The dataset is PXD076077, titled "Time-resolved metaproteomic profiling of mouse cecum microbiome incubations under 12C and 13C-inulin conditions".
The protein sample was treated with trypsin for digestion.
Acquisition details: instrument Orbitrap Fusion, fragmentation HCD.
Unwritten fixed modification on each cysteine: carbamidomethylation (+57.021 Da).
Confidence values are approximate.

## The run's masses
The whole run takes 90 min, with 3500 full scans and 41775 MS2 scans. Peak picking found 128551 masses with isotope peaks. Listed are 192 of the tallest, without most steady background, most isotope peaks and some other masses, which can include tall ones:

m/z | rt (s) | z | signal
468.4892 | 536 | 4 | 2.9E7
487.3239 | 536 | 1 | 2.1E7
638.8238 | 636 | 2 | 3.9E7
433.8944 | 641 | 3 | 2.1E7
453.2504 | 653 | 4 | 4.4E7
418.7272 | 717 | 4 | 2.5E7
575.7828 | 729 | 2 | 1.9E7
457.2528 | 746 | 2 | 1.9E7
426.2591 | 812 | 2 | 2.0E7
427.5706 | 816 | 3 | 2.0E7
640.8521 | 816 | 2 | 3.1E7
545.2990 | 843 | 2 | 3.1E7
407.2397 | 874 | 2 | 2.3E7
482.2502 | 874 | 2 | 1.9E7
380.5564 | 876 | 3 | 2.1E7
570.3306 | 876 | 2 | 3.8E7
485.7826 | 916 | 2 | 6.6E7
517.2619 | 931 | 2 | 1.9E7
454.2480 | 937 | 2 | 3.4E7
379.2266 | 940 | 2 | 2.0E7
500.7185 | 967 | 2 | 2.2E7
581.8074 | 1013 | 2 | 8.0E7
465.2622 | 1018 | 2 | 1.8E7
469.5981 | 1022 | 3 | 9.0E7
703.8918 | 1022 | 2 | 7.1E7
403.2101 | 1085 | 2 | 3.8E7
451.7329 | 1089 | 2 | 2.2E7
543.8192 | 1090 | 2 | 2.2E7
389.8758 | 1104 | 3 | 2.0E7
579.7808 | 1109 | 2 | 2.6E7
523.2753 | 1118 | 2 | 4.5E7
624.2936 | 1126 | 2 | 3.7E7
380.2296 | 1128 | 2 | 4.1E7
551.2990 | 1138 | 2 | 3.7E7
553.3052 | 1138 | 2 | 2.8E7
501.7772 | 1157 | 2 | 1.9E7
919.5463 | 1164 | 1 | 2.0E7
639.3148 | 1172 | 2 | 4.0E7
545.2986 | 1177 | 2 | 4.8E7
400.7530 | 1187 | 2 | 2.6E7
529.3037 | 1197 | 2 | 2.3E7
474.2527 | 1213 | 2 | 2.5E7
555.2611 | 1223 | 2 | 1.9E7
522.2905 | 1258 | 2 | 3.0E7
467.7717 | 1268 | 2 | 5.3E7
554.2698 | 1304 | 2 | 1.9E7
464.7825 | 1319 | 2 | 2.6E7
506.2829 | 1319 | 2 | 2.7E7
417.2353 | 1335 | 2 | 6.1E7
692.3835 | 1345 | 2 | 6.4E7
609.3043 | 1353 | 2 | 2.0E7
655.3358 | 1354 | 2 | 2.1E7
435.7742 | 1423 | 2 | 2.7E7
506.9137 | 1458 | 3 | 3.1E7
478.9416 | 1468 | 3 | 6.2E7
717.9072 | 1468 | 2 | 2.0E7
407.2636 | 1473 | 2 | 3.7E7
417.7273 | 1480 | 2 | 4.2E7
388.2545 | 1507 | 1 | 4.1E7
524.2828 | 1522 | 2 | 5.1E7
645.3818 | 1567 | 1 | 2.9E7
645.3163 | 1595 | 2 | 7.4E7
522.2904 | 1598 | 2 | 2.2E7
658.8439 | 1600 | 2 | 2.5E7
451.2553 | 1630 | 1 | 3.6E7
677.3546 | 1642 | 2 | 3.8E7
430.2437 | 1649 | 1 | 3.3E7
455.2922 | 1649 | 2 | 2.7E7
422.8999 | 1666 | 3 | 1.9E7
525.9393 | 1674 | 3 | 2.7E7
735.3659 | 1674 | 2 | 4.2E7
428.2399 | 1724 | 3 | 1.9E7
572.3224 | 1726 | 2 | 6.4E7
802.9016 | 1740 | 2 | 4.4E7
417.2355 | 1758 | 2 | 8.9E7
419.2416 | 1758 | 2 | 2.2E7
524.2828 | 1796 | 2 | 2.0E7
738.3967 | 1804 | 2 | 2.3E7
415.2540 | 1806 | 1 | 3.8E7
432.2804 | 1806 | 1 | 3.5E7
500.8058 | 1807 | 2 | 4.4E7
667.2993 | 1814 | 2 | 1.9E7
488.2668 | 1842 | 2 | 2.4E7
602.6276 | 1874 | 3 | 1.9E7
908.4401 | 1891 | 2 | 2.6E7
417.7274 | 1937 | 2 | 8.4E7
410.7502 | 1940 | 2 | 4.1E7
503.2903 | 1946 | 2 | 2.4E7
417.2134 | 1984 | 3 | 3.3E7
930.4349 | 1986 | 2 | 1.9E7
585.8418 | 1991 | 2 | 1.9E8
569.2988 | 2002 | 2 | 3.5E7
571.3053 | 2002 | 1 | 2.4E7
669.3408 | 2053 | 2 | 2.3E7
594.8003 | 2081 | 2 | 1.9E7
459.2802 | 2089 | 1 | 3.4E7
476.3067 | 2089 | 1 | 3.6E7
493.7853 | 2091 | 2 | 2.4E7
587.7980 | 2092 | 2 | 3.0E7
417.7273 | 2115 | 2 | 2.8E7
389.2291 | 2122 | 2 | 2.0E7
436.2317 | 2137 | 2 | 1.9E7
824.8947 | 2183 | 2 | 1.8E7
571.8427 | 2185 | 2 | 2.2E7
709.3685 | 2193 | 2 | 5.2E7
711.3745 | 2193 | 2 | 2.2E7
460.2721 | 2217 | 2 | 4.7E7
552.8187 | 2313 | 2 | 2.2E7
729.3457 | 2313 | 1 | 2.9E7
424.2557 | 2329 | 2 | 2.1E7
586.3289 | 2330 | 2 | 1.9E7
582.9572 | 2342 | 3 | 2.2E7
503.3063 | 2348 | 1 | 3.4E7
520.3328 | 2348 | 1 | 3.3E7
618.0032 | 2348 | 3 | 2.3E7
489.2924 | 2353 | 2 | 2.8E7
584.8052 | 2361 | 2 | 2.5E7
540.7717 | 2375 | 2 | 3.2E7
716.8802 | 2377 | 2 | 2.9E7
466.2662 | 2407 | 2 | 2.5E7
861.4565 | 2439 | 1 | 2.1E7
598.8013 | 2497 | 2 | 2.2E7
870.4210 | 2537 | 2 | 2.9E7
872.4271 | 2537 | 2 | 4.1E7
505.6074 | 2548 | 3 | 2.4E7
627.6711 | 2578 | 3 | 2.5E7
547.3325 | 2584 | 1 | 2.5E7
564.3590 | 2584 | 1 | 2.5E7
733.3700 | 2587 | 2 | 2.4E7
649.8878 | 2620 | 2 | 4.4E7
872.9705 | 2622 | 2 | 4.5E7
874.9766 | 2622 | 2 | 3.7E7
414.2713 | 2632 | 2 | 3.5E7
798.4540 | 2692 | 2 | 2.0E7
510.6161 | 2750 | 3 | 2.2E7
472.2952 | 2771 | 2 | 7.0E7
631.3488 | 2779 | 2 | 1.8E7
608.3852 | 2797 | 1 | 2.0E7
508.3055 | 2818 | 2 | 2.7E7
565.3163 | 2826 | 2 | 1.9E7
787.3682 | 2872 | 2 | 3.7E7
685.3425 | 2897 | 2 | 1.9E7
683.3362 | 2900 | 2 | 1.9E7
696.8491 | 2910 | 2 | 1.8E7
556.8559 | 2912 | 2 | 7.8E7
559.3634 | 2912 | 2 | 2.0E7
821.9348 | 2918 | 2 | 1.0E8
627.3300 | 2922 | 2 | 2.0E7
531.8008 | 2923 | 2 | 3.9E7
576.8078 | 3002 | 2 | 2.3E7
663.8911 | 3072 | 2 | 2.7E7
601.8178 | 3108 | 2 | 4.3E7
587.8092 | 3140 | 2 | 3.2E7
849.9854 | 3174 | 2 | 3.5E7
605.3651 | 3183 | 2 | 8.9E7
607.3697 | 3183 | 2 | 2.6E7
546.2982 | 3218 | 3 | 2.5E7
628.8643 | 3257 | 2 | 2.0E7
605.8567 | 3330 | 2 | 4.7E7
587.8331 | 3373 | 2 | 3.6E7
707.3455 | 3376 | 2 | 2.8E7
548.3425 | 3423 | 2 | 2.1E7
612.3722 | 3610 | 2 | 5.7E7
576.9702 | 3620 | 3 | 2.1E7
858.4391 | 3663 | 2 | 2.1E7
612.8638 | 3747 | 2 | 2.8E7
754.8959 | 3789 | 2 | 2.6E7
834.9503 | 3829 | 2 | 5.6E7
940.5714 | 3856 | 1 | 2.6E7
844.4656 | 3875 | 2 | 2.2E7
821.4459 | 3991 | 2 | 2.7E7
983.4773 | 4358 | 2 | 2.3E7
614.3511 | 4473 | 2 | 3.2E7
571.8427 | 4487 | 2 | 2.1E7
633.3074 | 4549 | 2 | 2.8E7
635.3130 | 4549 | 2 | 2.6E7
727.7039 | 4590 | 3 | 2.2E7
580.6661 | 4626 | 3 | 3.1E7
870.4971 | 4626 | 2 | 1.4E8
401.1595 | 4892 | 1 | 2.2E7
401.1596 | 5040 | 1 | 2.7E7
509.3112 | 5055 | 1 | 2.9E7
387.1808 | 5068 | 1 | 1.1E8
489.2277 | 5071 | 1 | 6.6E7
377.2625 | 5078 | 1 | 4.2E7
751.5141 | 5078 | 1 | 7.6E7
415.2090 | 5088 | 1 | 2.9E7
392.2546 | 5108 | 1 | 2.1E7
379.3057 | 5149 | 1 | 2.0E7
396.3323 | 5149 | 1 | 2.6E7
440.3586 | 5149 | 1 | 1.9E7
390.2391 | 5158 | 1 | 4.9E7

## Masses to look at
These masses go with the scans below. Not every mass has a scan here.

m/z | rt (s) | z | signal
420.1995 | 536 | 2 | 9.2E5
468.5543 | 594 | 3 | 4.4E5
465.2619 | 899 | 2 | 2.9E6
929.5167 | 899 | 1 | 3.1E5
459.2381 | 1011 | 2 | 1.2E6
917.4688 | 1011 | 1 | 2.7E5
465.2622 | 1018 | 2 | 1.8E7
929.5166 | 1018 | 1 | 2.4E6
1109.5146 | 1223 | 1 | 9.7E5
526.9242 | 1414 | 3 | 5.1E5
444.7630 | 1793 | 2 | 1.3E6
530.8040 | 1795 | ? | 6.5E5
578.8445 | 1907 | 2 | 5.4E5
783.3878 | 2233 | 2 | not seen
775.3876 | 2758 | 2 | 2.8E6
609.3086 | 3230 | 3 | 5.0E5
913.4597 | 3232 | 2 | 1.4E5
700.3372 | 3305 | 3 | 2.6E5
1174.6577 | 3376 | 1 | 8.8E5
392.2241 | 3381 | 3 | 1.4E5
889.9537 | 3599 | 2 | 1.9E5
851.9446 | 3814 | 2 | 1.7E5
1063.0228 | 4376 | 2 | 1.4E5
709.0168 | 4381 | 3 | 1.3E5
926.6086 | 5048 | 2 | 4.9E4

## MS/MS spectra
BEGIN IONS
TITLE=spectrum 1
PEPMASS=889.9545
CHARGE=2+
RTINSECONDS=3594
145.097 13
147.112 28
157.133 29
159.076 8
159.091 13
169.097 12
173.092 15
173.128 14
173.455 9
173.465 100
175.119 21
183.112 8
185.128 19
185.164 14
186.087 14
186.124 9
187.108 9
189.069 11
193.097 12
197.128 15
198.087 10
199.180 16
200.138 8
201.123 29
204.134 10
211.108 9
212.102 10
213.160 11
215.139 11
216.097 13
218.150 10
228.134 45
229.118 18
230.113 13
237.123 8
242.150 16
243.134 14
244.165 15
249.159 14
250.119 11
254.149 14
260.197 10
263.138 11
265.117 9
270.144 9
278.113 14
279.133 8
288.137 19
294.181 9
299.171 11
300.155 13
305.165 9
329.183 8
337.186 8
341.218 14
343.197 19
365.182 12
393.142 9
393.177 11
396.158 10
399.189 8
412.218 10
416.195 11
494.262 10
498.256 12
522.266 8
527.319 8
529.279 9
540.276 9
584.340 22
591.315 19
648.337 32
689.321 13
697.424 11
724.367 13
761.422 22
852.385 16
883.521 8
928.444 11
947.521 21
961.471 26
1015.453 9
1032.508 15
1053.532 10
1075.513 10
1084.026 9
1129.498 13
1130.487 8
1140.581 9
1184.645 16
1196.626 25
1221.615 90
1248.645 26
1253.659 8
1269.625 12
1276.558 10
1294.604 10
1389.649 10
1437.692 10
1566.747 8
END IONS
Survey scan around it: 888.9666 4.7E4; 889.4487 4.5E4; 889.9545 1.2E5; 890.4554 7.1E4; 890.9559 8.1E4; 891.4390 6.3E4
Possible identities: {"ALGTSQPATEVMVEAFK": "firm, 99%"}
Fragment ions: 147.112 [y(1)]; 157.133 [a(2)]; 185.128 [b(2)]; 242.150 [b(3)]; 294.181 [y(2)]; 343.197 [b(4)]; 412.218 [b(5)-H2O]; 494.262 [y(4)]; 540.276 [b(6)-H2O]; 724.367 [y(6)]; 1053.532 [y(9)]; 1221.615 [y(11)]

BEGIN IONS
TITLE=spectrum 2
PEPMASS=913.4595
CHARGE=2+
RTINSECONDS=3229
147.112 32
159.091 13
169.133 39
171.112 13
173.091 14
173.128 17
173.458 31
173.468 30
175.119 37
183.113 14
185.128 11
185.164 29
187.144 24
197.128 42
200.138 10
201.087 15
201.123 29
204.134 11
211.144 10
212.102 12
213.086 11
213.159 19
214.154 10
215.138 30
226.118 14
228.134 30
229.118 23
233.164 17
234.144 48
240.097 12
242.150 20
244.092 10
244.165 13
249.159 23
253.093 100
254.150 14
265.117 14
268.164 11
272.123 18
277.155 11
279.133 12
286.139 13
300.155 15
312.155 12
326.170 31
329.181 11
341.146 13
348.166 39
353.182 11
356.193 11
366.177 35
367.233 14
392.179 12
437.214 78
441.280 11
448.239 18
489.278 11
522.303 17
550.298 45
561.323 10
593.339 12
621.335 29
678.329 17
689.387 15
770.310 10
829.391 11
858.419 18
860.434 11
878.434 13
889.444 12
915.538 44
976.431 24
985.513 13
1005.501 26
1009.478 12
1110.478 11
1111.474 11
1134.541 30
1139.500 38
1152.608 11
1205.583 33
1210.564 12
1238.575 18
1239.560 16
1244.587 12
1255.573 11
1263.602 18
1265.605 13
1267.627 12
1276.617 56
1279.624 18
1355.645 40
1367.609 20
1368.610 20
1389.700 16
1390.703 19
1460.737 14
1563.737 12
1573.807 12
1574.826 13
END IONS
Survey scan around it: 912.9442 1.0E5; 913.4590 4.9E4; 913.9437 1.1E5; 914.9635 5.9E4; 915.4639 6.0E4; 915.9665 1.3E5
Possible identities: {"HDLAIAAEGMQQLVDSK": "tentative, 50%", "HDLALAAEGMQQLVDSK": "tentative, 50%"}
Fragment ions, taking the likeliest candidate: 147.112 [y(1)]; 234.144 [y(2)]; 253.093 [b(2)]; 272.123 [int. AAE]; 300.155 [int. DLA]; 348.166 [b(3)-H2O]; 366.177 [b(3)]; 437.214 [b(4)]; 448.239 [y(4)]; 522.303 [a(5)]; 550.298 [b(5)]; 561.323 [y(5)]; 593.339 [a(6)]; 621.335 [b(6)]; 689.387 [y(6)]; 878.434 [b(9)]; 1005.501 [y(9)]; 1009.478 [b(10)]; 1134.541 [y(10)]; 1205.583 [y(11)]; 1276.617 [y(12)]; 1389.700 [y(13)]; 1390.703 [y(13) iso1]; 1460.737 [y(14)]

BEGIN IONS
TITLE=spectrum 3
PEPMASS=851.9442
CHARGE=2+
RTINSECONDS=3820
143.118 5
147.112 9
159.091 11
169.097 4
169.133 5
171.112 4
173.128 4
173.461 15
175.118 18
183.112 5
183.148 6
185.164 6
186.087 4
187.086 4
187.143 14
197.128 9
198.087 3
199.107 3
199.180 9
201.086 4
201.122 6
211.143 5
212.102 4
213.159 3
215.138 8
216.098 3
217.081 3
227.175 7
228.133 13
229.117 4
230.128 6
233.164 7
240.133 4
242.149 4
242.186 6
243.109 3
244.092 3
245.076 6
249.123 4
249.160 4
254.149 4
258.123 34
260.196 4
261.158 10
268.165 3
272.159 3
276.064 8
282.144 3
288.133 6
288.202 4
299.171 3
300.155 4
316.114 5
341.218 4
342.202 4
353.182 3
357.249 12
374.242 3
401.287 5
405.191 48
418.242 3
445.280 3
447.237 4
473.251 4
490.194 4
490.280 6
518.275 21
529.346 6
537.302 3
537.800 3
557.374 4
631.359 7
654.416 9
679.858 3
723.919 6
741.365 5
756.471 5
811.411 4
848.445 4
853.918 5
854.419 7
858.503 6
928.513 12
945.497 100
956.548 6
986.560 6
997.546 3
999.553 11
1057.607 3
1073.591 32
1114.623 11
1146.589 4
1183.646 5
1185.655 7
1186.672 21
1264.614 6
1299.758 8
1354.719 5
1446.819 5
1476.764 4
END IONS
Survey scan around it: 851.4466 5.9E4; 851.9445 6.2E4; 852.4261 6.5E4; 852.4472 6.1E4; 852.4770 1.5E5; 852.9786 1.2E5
Possible identities: {"TLCDVGAGAGFPSLPIK": "tentative, 45%", "TLCDVGAGAGFPSIPLK": "tentative, 45%"}
Fragment ions, taking the likeliest candidate: 147.112 [y(1)]; 187.143 [a(2)]; 197.128 [b(2)-H2O]; 215.138 [b(2)]; 242.186 [y(2)-H2O]; 260.196 [y(2)]; 357.249 [y(3)]; 490.194 [b(4)]; 654.416 [y(6)]; 858.503 [y(8)]; 986.560 [y(10)]; 1057.607 [y(11)]; 1114.623 [y(12)]

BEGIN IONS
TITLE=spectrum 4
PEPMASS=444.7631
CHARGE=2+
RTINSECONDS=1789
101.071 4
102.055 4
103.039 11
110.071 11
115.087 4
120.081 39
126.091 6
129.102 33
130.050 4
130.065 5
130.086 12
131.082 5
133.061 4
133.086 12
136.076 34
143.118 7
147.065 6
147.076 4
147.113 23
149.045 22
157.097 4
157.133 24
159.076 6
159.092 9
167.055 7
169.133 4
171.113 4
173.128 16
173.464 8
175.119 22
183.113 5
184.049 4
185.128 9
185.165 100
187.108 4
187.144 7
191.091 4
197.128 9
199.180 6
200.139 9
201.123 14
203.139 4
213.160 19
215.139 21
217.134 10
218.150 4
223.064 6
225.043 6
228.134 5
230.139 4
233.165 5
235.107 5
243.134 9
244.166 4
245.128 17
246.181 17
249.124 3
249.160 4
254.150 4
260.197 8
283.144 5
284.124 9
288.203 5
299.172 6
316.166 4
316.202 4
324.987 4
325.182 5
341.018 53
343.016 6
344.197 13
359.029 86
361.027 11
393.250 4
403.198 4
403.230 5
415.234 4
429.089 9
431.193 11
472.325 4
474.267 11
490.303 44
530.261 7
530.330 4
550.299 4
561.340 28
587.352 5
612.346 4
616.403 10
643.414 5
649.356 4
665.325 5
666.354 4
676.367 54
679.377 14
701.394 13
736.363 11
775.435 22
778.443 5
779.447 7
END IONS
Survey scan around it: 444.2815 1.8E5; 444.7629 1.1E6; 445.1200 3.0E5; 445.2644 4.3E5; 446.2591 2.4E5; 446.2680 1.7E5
Possible identities: {"IVDAPFVK": "firm, 99%"}
Fragment ions: 120.081 [imm. F]; 129.102 [y(1)-H2O]; 130.086 [y(1)-NH3]; 147.113 [y(1)]; 185.165 [a(2)]; 213.160 [b(2)]; 246.181 [y(2)]; 284.124 [int. DAP]; 316.166 [int. APF]; 344.197 [int. PFV]; 393.250 [y(3)]; 415.234 [int. APFV]; 431.193 [int. DAPF]; 490.303 [y(4)]; 561.340 [y(5)]; 676.367 [y(6)]; 775.435 [y(7)]

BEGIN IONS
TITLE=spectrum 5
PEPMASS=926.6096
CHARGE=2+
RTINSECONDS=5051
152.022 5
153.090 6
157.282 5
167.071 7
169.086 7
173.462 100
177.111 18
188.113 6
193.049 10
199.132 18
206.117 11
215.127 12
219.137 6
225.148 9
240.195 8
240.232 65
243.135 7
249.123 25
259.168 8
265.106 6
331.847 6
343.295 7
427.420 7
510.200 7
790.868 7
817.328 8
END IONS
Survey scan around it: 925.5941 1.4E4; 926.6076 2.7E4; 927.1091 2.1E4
Possible identities: unknown

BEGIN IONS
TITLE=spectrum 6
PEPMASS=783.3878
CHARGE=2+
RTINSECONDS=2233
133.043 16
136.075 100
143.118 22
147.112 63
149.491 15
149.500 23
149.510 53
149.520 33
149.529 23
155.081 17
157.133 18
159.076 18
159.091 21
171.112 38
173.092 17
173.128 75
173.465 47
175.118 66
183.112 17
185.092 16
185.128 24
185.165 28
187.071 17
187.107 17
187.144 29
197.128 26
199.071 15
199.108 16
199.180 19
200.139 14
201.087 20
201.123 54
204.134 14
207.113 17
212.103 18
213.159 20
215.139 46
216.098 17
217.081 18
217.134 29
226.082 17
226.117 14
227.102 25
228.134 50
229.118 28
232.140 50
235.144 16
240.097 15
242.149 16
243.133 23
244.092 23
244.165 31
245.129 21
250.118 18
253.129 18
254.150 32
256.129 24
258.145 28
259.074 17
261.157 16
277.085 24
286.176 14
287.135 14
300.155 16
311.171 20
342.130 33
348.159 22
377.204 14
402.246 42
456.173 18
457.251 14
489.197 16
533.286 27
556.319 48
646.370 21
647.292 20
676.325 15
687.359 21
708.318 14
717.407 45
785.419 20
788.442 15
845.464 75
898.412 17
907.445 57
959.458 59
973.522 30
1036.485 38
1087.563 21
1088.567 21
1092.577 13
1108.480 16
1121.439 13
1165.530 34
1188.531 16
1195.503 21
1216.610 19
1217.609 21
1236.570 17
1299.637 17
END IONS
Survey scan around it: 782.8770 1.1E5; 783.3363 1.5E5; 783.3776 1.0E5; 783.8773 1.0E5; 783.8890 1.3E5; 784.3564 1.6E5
Possible identities: {"TVM(ox)ENQGAALMGIGR selected as M+2": "firm, 99%"}
Fragment ions: 173.128 [a(2)]; 175.118 [y(1)]; 183.112 [b(2)-H2O]; 201.123 [b(2)]; 228.134 [int. GIG]; 232.140 [y(2)]; 348.159 [b(3)]; 402.246 [y(4)]; 533.286 [y(5)]; 646.370 [y(6)]; 717.407 [y(7)]; 788.442 [y(8)]; 845.464 [y(9)]; 973.522 [y(10)]; 1087.563 [y(11)]; 1088.567 [y(11) iso1]; 1216.610 [y(12)]; 1217.609 [y(12) iso1]; 1299.637 [y(13)-CH4SO]

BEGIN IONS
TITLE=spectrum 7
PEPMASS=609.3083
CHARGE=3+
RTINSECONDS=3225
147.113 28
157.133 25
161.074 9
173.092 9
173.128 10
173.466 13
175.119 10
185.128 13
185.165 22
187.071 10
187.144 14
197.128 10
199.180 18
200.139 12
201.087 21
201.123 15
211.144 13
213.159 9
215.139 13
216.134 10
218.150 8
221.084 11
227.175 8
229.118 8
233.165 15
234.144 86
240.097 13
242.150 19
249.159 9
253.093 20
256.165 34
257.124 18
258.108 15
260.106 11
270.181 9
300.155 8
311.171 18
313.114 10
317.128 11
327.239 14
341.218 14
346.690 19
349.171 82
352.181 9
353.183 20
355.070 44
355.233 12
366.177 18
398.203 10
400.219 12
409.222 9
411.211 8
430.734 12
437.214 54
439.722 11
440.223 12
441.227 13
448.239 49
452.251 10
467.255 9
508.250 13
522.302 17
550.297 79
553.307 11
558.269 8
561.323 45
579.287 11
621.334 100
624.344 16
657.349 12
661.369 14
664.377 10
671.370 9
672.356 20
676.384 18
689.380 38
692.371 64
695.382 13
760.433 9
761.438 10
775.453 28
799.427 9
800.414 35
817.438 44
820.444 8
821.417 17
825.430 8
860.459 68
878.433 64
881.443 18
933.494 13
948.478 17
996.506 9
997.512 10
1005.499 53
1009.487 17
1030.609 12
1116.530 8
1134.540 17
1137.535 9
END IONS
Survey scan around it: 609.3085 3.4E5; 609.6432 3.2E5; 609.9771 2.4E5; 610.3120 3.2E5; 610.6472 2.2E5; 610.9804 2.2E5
Possible identities: {"HDLAIAAEGMQQLVDSK": "tentative, 50%", "HDLALAAEGMQQLVDSK": "tentative, 50%"}
Fragment ions, taking the likeliest candidate: 147.113 [y(1)]; 157.133 [int. LA-CO]; 173.092 [int. AE-CO]; 185.128 [int. LA]; 185.165 [int. LV-CO]; 187.071 [int. EG]; 201.087 [int. AE]; 201.123 [int. DL-CO]; 213.159 [int. LV]; 216.134 [y(2)-H2O]; 229.118 [int. DL]; 234.144 [y(2)]; 240.097 [int. AEG-H2O]; 242.150 [int. QL]; 253.093 [b(2)]; 256.165 [int. AIA]; 257.124 [int. QQ]; 258.108 [int. AEG]; 260.106 [int. MQ]; 300.155 [int. DLA]; 311.171 [b(6)^2]; 317.128 [int. GMQ]; 341.218 [int. QLV]; 346.690 [b(7)^2]; 349.171 [y(3)]; 366.177 [b(3)]; 400.219 [y(7)-H2O^2]; 409.222 [y(7)^2]; 411.211 [b(8)^2]; 437.214 [b(4)]; 439.722 [b(9)^2]; 440.223 [b(9)^2 iso1]; 448.239 [y(4)]; 522.302 [a(5)]; 550.297 [b(5)]; 561.323 [y(5)]; 621.334 [b(6)]; 664.377 [a(7)]; 671.370 [y(6)-H2O]; 672.356 [y(6)-NH3]; 689.380 [y(6)]; 692.371 [b(7)]; 799.427 [y(7)-H2O]; 800.414 [y(7)-NH3]; 817.438 [y(7)]; 821.417 [b(8)]; 878.433 [b(9)]; 948.478 [y(8)]; 1005.499 [y(9)]; 1116.530 [y(10)-H2O]; 1134.540 [y(10)]; 1137.535 [b(11)]

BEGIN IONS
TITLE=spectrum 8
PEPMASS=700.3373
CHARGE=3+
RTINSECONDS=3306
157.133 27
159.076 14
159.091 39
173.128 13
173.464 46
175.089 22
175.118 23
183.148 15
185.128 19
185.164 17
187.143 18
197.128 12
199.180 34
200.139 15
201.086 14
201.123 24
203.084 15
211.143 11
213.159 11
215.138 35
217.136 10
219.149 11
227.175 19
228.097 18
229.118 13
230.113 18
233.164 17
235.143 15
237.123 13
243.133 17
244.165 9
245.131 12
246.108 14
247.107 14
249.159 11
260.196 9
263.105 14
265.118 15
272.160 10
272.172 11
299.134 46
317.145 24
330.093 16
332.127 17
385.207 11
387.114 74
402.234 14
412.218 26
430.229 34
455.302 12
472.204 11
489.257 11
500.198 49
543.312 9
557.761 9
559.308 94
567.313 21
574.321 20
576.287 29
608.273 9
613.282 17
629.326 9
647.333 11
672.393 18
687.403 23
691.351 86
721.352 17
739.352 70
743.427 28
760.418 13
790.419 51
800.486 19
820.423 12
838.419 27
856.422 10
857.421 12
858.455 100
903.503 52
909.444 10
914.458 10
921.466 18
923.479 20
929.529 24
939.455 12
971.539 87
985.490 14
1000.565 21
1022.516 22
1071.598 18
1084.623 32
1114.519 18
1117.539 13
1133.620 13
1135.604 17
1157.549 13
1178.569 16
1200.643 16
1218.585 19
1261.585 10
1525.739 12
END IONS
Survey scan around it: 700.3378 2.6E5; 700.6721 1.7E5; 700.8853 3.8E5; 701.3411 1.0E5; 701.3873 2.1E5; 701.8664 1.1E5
Possible identities: no peptide assigned

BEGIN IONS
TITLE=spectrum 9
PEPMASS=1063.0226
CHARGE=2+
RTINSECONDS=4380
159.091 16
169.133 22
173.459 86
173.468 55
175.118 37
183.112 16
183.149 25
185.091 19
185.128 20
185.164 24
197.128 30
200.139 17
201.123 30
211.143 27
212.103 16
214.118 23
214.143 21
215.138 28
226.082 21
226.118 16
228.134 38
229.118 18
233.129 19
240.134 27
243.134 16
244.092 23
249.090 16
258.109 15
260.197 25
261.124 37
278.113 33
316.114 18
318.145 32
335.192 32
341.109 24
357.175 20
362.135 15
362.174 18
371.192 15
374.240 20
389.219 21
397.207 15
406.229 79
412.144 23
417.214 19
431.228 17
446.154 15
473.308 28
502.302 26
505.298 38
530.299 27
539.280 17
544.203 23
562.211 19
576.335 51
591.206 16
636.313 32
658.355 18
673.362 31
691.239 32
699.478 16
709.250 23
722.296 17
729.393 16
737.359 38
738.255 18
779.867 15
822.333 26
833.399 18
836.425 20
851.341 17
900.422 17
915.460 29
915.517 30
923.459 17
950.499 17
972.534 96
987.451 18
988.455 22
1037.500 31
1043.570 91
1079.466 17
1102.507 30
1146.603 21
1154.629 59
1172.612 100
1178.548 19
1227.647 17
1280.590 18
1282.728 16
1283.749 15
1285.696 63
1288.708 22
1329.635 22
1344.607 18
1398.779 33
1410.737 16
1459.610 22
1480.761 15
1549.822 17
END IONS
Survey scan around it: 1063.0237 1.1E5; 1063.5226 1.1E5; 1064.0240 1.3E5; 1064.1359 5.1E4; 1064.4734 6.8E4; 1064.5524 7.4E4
Possible identities: {"EADYTM(ox)LLEAGPEIAVASTK": "firm, 99%"}
Fragment ions: 226.118 [int. AGP]; 258.109 [int. EAG]; 316.114 [b(3)]; 335.192 [y(3)]; 362.174 [int. TM(ox)L]; 371.192 [int. LEAG]; 397.207 [int. GPEI]; 406.229 [y(4)]; 505.298 [y(5)]; 562.211 [b(5)-H2O]; 576.335 [y(6)]; 709.250 [b(6)-H2O]; 822.333 [b(7)-H2O]; 915.517 [y(9)]; 972.534 [y(10)]; 1043.570 [y(11)]; 1172.612 [y(12)]; 1285.696 [y(13)]; 1398.779 [y(14)]

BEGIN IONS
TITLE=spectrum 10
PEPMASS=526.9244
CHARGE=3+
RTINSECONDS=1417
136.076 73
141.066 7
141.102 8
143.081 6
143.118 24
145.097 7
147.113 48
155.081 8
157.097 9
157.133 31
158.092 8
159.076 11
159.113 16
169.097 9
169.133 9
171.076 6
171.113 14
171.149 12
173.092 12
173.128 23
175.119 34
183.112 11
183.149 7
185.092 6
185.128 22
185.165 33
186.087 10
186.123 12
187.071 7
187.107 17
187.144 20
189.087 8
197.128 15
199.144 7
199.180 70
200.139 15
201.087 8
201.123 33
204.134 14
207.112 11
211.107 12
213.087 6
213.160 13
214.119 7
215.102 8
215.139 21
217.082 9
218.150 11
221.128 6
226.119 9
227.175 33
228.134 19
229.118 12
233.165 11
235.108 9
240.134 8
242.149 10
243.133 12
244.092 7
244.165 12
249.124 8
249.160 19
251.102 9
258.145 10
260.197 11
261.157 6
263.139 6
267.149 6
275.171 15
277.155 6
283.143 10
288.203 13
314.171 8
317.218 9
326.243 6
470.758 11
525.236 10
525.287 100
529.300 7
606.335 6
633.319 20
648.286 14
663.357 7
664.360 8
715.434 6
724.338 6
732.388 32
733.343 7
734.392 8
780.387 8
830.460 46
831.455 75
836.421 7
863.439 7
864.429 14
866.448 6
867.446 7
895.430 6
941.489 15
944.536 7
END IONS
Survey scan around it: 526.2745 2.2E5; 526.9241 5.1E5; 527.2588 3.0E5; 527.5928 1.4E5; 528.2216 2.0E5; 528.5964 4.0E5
Possible identities: {"IGIHEMHIEEDAGK": "good, 90%"}
Fragment ions: 143.118 [a(2)]; 147.113 [y(1)]; 171.113 [b(2)]; 186.123 [y(2)-H2O]; 187.107 [y(2)-NH3]; 204.134 [y(2)]; 258.145 [y(3)-NH3]; 275.171 [y(3)]; 648.286 [y(6)]; 724.338 [y(13)-H2O^2]; 733.343 [y(13)^2]

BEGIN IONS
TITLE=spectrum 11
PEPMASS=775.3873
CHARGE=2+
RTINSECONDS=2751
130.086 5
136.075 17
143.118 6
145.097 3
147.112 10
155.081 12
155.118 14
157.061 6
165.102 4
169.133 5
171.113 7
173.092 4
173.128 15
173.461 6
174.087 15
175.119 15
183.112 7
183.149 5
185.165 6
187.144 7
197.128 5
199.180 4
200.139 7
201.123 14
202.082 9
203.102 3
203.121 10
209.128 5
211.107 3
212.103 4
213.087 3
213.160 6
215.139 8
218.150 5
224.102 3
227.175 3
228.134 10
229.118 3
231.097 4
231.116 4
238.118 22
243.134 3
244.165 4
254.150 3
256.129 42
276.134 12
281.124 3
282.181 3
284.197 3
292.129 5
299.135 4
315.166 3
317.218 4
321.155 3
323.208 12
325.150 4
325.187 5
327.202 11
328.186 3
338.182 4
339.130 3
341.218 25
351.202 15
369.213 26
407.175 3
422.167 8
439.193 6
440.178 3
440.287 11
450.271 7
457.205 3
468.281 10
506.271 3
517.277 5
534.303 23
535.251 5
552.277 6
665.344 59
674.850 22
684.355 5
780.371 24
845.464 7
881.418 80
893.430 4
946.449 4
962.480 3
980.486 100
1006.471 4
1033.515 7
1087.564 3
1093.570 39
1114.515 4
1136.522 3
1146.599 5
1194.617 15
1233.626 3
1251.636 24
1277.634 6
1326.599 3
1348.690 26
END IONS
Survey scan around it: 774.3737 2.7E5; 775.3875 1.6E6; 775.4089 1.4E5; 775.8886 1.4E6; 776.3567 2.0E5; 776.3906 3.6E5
Possible identities: none found

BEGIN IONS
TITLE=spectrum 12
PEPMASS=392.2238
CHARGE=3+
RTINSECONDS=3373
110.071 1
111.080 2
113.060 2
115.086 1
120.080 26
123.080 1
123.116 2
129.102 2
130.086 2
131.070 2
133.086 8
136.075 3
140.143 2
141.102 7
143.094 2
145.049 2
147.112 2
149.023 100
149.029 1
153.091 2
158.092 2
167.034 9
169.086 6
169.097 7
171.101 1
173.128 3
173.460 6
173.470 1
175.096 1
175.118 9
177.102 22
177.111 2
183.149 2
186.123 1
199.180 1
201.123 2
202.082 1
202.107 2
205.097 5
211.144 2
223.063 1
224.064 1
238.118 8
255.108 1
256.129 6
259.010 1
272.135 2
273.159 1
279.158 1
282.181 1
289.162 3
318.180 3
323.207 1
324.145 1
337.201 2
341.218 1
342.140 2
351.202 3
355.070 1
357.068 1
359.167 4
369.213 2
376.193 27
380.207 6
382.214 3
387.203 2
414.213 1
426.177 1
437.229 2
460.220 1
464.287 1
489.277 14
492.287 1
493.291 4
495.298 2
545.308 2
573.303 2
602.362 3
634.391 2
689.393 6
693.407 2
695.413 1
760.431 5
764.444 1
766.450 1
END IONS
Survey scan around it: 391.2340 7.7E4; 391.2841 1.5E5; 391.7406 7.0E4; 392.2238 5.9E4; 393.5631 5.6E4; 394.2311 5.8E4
Possible identities: {"GFLPASLISNR": "firm, 99%"}
Fragment ions: 120.080 [imm. F]; 158.092 [y(1)-NH3]; 175.118 [y(1)]; 177.102 [a(2)]; 205.097 [b(2)]; 238.118 [int. PAS-H2O]; 256.129 [int. PAS]; 272.135 [y(2)-NH3]; 282.181 [int. LPA]; 289.162 [y(2)]; 318.180 [b(3)]; 359.167 [y(3)-NH3]; 369.213 [int. LPAS]; 376.193 [y(3)]; 489.277 [y(4)]; 545.308 [a(6)]; 573.303 [b(6)]; 602.362 [y(5)]; 689.393 [y(6)]; 760.431 [y(7)]

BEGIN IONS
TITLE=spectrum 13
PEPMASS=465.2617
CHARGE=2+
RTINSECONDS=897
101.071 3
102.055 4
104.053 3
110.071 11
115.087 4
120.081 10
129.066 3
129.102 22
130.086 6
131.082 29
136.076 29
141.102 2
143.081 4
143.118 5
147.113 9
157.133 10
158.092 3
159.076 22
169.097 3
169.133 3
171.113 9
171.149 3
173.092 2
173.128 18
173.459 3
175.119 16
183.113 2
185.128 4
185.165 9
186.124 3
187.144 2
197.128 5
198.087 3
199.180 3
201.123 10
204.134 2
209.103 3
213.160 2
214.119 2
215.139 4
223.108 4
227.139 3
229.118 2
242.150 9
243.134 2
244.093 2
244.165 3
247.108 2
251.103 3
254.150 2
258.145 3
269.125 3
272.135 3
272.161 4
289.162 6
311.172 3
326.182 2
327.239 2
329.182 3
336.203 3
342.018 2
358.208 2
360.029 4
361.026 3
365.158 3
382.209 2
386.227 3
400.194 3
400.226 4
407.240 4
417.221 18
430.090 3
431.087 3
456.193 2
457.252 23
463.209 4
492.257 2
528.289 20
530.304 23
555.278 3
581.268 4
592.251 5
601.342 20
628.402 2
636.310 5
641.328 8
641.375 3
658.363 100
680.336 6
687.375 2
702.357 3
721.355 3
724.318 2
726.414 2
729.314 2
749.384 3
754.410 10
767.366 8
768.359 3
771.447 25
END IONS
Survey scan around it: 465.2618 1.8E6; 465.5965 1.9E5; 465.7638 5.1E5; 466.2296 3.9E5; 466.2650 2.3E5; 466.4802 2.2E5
Possible identities: {"GTLGALQNR": "firm, 99%"}
Fragment ions: 101.071 [imm. Q]; 129.066 [int. GA]; 131.082 [a(2)]; 143.118 [int. LG-CO]; 157.133 [int. AL-CO]; 158.092 [y(1)-NH3]; 159.076 [b(2)]; 171.113 [int. LG]; 175.119 [y(1)]; 185.128 [int. AL]; 187.144 [int. TL-CO]; 197.128 [int. TL-H2O]; 215.139 [int. TL]; 242.150 [int. LQ]; 244.165 [a(3)]; 254.150 [b(3)-H2O]; 272.135 [y(2)-NH3]; 272.161 [b(3)]; 289.162 [y(2)]; 311.172 [b(4)-H2O]; 329.182 [b(4)]; 382.209 [b(5)-H2O]; 386.227 [y(7)^2]; 400.194 [y(3)-NH3]; 417.221 [y(3)]; 530.304 [y(4)]; 601.342 [y(5)]; 658.363 [y(6)]; 771.447 [y(7)]

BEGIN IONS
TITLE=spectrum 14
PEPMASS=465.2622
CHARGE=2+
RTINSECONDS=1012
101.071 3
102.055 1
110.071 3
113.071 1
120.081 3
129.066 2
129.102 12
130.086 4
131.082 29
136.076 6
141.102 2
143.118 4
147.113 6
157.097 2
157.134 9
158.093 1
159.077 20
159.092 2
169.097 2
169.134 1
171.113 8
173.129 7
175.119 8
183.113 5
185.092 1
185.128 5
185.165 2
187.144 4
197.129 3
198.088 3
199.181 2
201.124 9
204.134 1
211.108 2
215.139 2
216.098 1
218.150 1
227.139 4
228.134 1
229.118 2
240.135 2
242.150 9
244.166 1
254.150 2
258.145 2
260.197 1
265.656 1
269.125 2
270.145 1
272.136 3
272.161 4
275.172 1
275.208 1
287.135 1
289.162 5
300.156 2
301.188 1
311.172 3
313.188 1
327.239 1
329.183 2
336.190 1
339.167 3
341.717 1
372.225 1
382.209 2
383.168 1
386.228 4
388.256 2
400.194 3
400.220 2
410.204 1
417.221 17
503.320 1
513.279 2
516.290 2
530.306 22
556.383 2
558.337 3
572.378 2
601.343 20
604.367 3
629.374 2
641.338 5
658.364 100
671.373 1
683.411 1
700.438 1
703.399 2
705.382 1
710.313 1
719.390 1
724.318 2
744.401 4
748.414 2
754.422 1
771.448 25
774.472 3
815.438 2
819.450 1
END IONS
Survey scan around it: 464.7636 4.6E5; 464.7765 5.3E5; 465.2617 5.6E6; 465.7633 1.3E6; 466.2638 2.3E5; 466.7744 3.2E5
Same precursor as scan 13, but 2 min later. Shared peaks include that scan's y(1), y(2), y(3), y(4), y(5), y(6), y(7) and y(7)^2.
Possible identities: {"GTLGALQNR": "firm, 99%"}
Fragment ions: 101.071 [imm. Q]; 129.066 [int. GA]; 131.082 [a(2)]; 143.118 [int. LG-CO]; 157.134 [int. AL-CO]; 158.093 [y(1)-NH3]; 159.077 [b(2)]; 171.113 [int. LG]; 175.119 [y(1)]; 185.128 [int. AL]; 187.144 [int. TL-CO]; 197.129 [int. TL-H2O]; 215.139 [int. TL]; 242.150 [int. LQ]; 244.166 [a(3)]; 254.150 [b(3)-H2O]; 265.656 [y(4)^2]; 272.136 [y(2)-NH3]; 272.161 [b(3)]; 289.162 [y(2)]; 301.188 [a(4)]; 311.172 [b(4)-H2O]; 313.188 [int. ALQ]; 329.183 [b(4)]; 372.225 [a(5)]; 382.209 [b(5)-H2O]; 386.228 [y(7)^2]; 400.194 [y(3)-NH3]; 400.220 [b(5)]; 417.221 [y(3)]; 513.279 [y(4)-NH3]; 530.306 [y(4)]; 601.343 [y(5)]; 641.338 [y(6)-NH3]; 658.364 [y(6)]; 754.422 [y(7)-NH3]; 771.448 [y(7)]

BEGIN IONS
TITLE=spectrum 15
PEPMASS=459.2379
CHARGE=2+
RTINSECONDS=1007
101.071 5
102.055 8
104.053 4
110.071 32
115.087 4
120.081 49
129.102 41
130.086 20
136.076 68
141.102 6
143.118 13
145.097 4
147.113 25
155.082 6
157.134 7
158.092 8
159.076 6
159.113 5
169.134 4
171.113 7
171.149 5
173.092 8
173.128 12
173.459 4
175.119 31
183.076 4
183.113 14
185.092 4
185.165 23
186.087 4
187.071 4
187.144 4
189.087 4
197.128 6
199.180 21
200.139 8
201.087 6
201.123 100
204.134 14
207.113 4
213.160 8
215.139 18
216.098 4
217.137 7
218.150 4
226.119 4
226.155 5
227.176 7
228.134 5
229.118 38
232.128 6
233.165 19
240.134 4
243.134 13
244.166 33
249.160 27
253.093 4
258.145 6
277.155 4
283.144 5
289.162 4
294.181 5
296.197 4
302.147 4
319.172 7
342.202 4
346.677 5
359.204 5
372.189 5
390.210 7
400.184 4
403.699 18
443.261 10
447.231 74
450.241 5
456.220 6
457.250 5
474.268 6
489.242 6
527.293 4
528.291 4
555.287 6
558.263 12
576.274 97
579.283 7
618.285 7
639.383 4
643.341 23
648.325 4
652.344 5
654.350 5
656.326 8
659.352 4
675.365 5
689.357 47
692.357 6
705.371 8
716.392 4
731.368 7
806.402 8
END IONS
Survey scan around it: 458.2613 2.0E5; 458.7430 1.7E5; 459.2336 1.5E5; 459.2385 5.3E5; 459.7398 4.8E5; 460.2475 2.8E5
Possible identities: {"DLIEGAGSR": "firm, 99%"}
Fragment ions: 102.055 [imm. E]; 158.092 [y(1)-NH3]; 175.119 [y(1)]; 186.087 [int. GAG]; 201.123 [a(2)]; 216.098 [int. AGS]; 229.118 [b(2)]; 302.147 [y(3)-NH3]; 319.172 [y(3)]; 342.202 [b(3)]; 390.210 [y(4)]; 447.231 [y(5)]; 558.263 [y(6)-H2O]; 576.274 [y(6)]; 656.326 [b(7)]; 689.357 [y(7)]

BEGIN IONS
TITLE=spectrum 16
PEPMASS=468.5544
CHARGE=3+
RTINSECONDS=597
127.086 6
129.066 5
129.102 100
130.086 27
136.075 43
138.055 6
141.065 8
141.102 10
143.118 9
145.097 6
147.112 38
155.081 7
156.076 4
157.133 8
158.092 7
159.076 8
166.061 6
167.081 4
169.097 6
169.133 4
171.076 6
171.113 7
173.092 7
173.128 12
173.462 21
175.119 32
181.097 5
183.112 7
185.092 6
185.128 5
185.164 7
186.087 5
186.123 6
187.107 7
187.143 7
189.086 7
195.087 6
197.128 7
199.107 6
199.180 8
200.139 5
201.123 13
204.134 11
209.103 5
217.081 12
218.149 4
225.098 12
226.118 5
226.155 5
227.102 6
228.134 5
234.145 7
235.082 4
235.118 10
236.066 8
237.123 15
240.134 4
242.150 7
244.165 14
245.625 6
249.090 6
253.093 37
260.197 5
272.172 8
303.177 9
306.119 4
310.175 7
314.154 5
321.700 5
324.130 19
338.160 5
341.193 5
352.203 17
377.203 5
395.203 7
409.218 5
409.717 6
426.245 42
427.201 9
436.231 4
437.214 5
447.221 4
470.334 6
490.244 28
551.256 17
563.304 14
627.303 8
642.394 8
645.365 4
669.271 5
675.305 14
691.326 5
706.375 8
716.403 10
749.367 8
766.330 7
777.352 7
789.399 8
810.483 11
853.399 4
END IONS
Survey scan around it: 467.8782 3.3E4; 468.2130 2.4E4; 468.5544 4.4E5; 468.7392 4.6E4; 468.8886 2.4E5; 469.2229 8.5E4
Possible identities: {"DHALNPEHPAM(ox)R": "firm, 99%"}
Fragment ions: 158.092 [y(1)-NH3]; 175.119 [y(1)]; 225.098 [a(2)]; 235.082 [b(2)-H2O]; 245.625 [y(4)^2]; 253.093 [b(2)]; 306.119 [b(3)-H2O]; 314.154 [y(5)^2]; 324.130 [b(3)]; 395.203 [y(7)-CH4SO^2]; 409.218 [a(4)]; 426.245 [y(4)-CH4SO]; 427.201 [y(7)^2]; 437.214 [b(4)]; 447.221 [parent-CH4SO^3]; 490.244 [y(4)]; 551.256 [b(5)]; 563.304 [y(5)-CH4SO]; 627.303 [y(5)]; 777.352 [b(7)]; 789.399 [y(7)-CH4SO]; 853.399 [y(7)]

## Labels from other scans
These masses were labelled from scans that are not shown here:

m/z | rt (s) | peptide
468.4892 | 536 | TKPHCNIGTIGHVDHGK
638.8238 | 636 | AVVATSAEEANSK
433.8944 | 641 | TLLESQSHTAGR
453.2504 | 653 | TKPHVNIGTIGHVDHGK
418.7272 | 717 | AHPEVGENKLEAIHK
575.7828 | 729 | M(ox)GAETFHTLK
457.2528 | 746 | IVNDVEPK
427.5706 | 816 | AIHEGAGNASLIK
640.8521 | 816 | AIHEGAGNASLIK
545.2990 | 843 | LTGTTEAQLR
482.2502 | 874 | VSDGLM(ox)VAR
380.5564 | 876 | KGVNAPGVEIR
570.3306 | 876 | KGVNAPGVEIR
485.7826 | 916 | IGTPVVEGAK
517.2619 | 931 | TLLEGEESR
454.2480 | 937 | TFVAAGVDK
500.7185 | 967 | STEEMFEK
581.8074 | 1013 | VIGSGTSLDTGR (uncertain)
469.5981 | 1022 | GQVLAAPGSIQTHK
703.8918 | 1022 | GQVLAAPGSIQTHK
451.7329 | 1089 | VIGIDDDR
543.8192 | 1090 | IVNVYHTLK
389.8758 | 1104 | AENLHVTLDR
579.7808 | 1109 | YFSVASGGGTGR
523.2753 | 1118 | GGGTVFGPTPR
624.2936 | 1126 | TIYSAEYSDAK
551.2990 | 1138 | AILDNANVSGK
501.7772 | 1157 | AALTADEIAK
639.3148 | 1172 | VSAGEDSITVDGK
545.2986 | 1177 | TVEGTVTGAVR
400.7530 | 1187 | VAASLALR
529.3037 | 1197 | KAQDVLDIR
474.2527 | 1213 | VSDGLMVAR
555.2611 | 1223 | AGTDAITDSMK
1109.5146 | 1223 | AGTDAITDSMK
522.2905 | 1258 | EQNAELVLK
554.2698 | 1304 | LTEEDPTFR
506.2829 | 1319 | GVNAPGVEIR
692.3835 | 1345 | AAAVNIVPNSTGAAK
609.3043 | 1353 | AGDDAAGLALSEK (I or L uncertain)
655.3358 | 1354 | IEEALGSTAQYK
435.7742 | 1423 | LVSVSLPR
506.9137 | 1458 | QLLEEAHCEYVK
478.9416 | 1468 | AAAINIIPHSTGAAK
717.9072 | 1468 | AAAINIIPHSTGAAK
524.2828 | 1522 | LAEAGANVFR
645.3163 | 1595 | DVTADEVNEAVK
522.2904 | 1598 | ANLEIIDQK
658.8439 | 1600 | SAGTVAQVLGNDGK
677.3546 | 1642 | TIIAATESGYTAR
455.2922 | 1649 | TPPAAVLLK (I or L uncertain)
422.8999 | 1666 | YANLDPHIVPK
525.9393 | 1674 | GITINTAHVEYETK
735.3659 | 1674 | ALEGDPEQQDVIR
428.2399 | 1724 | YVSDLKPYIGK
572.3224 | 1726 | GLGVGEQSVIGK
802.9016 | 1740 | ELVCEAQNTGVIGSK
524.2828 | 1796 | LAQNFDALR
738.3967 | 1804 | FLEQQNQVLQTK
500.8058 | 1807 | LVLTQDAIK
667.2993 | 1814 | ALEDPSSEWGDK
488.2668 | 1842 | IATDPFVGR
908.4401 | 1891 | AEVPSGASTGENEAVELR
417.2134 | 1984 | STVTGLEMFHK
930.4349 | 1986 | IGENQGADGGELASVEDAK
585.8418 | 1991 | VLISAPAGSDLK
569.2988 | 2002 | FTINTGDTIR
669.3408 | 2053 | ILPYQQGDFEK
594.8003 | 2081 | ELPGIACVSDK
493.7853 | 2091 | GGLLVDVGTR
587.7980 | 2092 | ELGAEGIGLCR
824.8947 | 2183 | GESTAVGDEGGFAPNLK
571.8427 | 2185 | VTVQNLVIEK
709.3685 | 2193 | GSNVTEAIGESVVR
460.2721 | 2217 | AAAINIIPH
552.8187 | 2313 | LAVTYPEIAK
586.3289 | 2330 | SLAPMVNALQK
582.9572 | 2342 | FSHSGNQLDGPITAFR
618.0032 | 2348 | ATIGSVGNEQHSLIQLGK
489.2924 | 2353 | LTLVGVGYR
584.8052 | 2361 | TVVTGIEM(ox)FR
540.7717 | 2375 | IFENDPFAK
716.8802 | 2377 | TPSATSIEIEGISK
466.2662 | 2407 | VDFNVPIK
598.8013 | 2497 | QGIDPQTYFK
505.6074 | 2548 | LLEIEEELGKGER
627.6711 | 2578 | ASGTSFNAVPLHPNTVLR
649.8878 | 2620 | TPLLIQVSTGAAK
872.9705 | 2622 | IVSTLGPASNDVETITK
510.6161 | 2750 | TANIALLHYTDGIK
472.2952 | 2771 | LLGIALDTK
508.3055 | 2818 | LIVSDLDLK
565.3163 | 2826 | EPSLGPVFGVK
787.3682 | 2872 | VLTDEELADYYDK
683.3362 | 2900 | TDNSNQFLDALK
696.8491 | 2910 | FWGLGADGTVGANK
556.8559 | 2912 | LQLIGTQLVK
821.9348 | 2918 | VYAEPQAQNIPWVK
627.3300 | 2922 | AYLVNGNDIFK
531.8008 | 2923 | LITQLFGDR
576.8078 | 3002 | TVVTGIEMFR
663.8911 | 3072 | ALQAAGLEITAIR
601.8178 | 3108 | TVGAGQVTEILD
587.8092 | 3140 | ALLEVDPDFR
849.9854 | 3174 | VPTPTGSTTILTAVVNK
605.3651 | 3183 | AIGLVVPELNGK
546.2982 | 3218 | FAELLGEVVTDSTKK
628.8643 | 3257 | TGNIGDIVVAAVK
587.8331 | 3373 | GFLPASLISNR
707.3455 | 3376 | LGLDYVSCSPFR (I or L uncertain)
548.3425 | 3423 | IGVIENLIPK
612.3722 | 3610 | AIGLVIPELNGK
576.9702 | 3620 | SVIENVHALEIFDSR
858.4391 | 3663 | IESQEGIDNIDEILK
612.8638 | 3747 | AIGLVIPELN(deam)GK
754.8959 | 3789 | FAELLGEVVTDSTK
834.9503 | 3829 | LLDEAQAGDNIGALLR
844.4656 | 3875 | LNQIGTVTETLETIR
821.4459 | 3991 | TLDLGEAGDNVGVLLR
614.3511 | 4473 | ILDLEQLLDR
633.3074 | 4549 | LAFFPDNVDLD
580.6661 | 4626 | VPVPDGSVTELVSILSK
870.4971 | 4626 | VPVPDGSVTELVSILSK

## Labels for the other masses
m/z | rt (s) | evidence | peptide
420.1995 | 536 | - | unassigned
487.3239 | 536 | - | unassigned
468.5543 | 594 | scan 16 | DHALNPEHPAM(ox)R
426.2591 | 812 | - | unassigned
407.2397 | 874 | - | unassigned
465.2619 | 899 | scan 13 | GTLGALQNR
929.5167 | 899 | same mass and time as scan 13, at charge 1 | GTLGALQNR
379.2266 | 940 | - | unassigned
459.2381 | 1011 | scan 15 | DLIEGAGSR
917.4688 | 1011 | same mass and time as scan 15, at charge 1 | DLIEGAGSR
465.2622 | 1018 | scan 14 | GTLGALQNR
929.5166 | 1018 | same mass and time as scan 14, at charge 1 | GTLGALQNR
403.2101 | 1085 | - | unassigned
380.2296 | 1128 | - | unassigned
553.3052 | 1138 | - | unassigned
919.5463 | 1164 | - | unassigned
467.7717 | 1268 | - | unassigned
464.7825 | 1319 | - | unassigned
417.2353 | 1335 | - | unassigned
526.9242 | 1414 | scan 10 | IGIHEMHIEEDAGK
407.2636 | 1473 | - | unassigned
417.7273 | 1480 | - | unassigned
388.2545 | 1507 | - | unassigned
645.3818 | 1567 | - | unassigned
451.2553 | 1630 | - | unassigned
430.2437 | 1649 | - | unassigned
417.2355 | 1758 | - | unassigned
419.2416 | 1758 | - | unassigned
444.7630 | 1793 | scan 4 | IVDAPFVK
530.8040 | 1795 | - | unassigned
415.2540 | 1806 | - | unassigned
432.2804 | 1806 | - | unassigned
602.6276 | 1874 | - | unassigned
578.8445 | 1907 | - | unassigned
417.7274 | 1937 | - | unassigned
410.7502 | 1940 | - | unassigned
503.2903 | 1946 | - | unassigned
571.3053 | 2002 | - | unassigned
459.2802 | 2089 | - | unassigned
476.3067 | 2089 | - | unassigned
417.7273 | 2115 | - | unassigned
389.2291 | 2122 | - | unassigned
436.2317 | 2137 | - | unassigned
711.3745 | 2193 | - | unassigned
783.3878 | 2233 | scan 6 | TVM(ox)ENQGAALMGIGR selected as M+2
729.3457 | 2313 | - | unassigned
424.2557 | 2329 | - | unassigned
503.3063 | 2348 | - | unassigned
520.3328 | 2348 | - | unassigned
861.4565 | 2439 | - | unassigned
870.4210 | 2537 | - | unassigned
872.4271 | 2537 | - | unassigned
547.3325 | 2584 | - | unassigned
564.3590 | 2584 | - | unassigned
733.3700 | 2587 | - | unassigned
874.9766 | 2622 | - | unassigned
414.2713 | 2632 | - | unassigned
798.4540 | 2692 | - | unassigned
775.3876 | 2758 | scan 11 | unassigned
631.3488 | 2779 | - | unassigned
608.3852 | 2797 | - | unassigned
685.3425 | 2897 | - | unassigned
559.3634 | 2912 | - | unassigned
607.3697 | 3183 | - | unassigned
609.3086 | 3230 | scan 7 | HDLAIAAEGMQQLVDSK (I or L uncertain)
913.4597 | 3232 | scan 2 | HDLAIAAEGMQQLVDSK (I or L uncertain)
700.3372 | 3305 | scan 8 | unassigned
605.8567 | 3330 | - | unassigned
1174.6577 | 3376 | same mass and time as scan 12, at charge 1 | GFLPASLISNR
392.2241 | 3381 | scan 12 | GFLPASLISNR
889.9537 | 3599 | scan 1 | ALGTSQPATEVMVEAFK
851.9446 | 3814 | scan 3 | TLCDVGAGAGFPSLPIK (I or L uncertain)
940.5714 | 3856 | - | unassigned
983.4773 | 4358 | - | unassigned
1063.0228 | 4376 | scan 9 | EADYTM(ox)LLEAGPEIAVASTK
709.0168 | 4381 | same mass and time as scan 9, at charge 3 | EADYTM(ox)LLEAGPEIAVASTK
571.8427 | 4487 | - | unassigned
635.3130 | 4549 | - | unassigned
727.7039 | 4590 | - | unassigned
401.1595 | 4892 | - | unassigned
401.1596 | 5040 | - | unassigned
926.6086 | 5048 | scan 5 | unassigned
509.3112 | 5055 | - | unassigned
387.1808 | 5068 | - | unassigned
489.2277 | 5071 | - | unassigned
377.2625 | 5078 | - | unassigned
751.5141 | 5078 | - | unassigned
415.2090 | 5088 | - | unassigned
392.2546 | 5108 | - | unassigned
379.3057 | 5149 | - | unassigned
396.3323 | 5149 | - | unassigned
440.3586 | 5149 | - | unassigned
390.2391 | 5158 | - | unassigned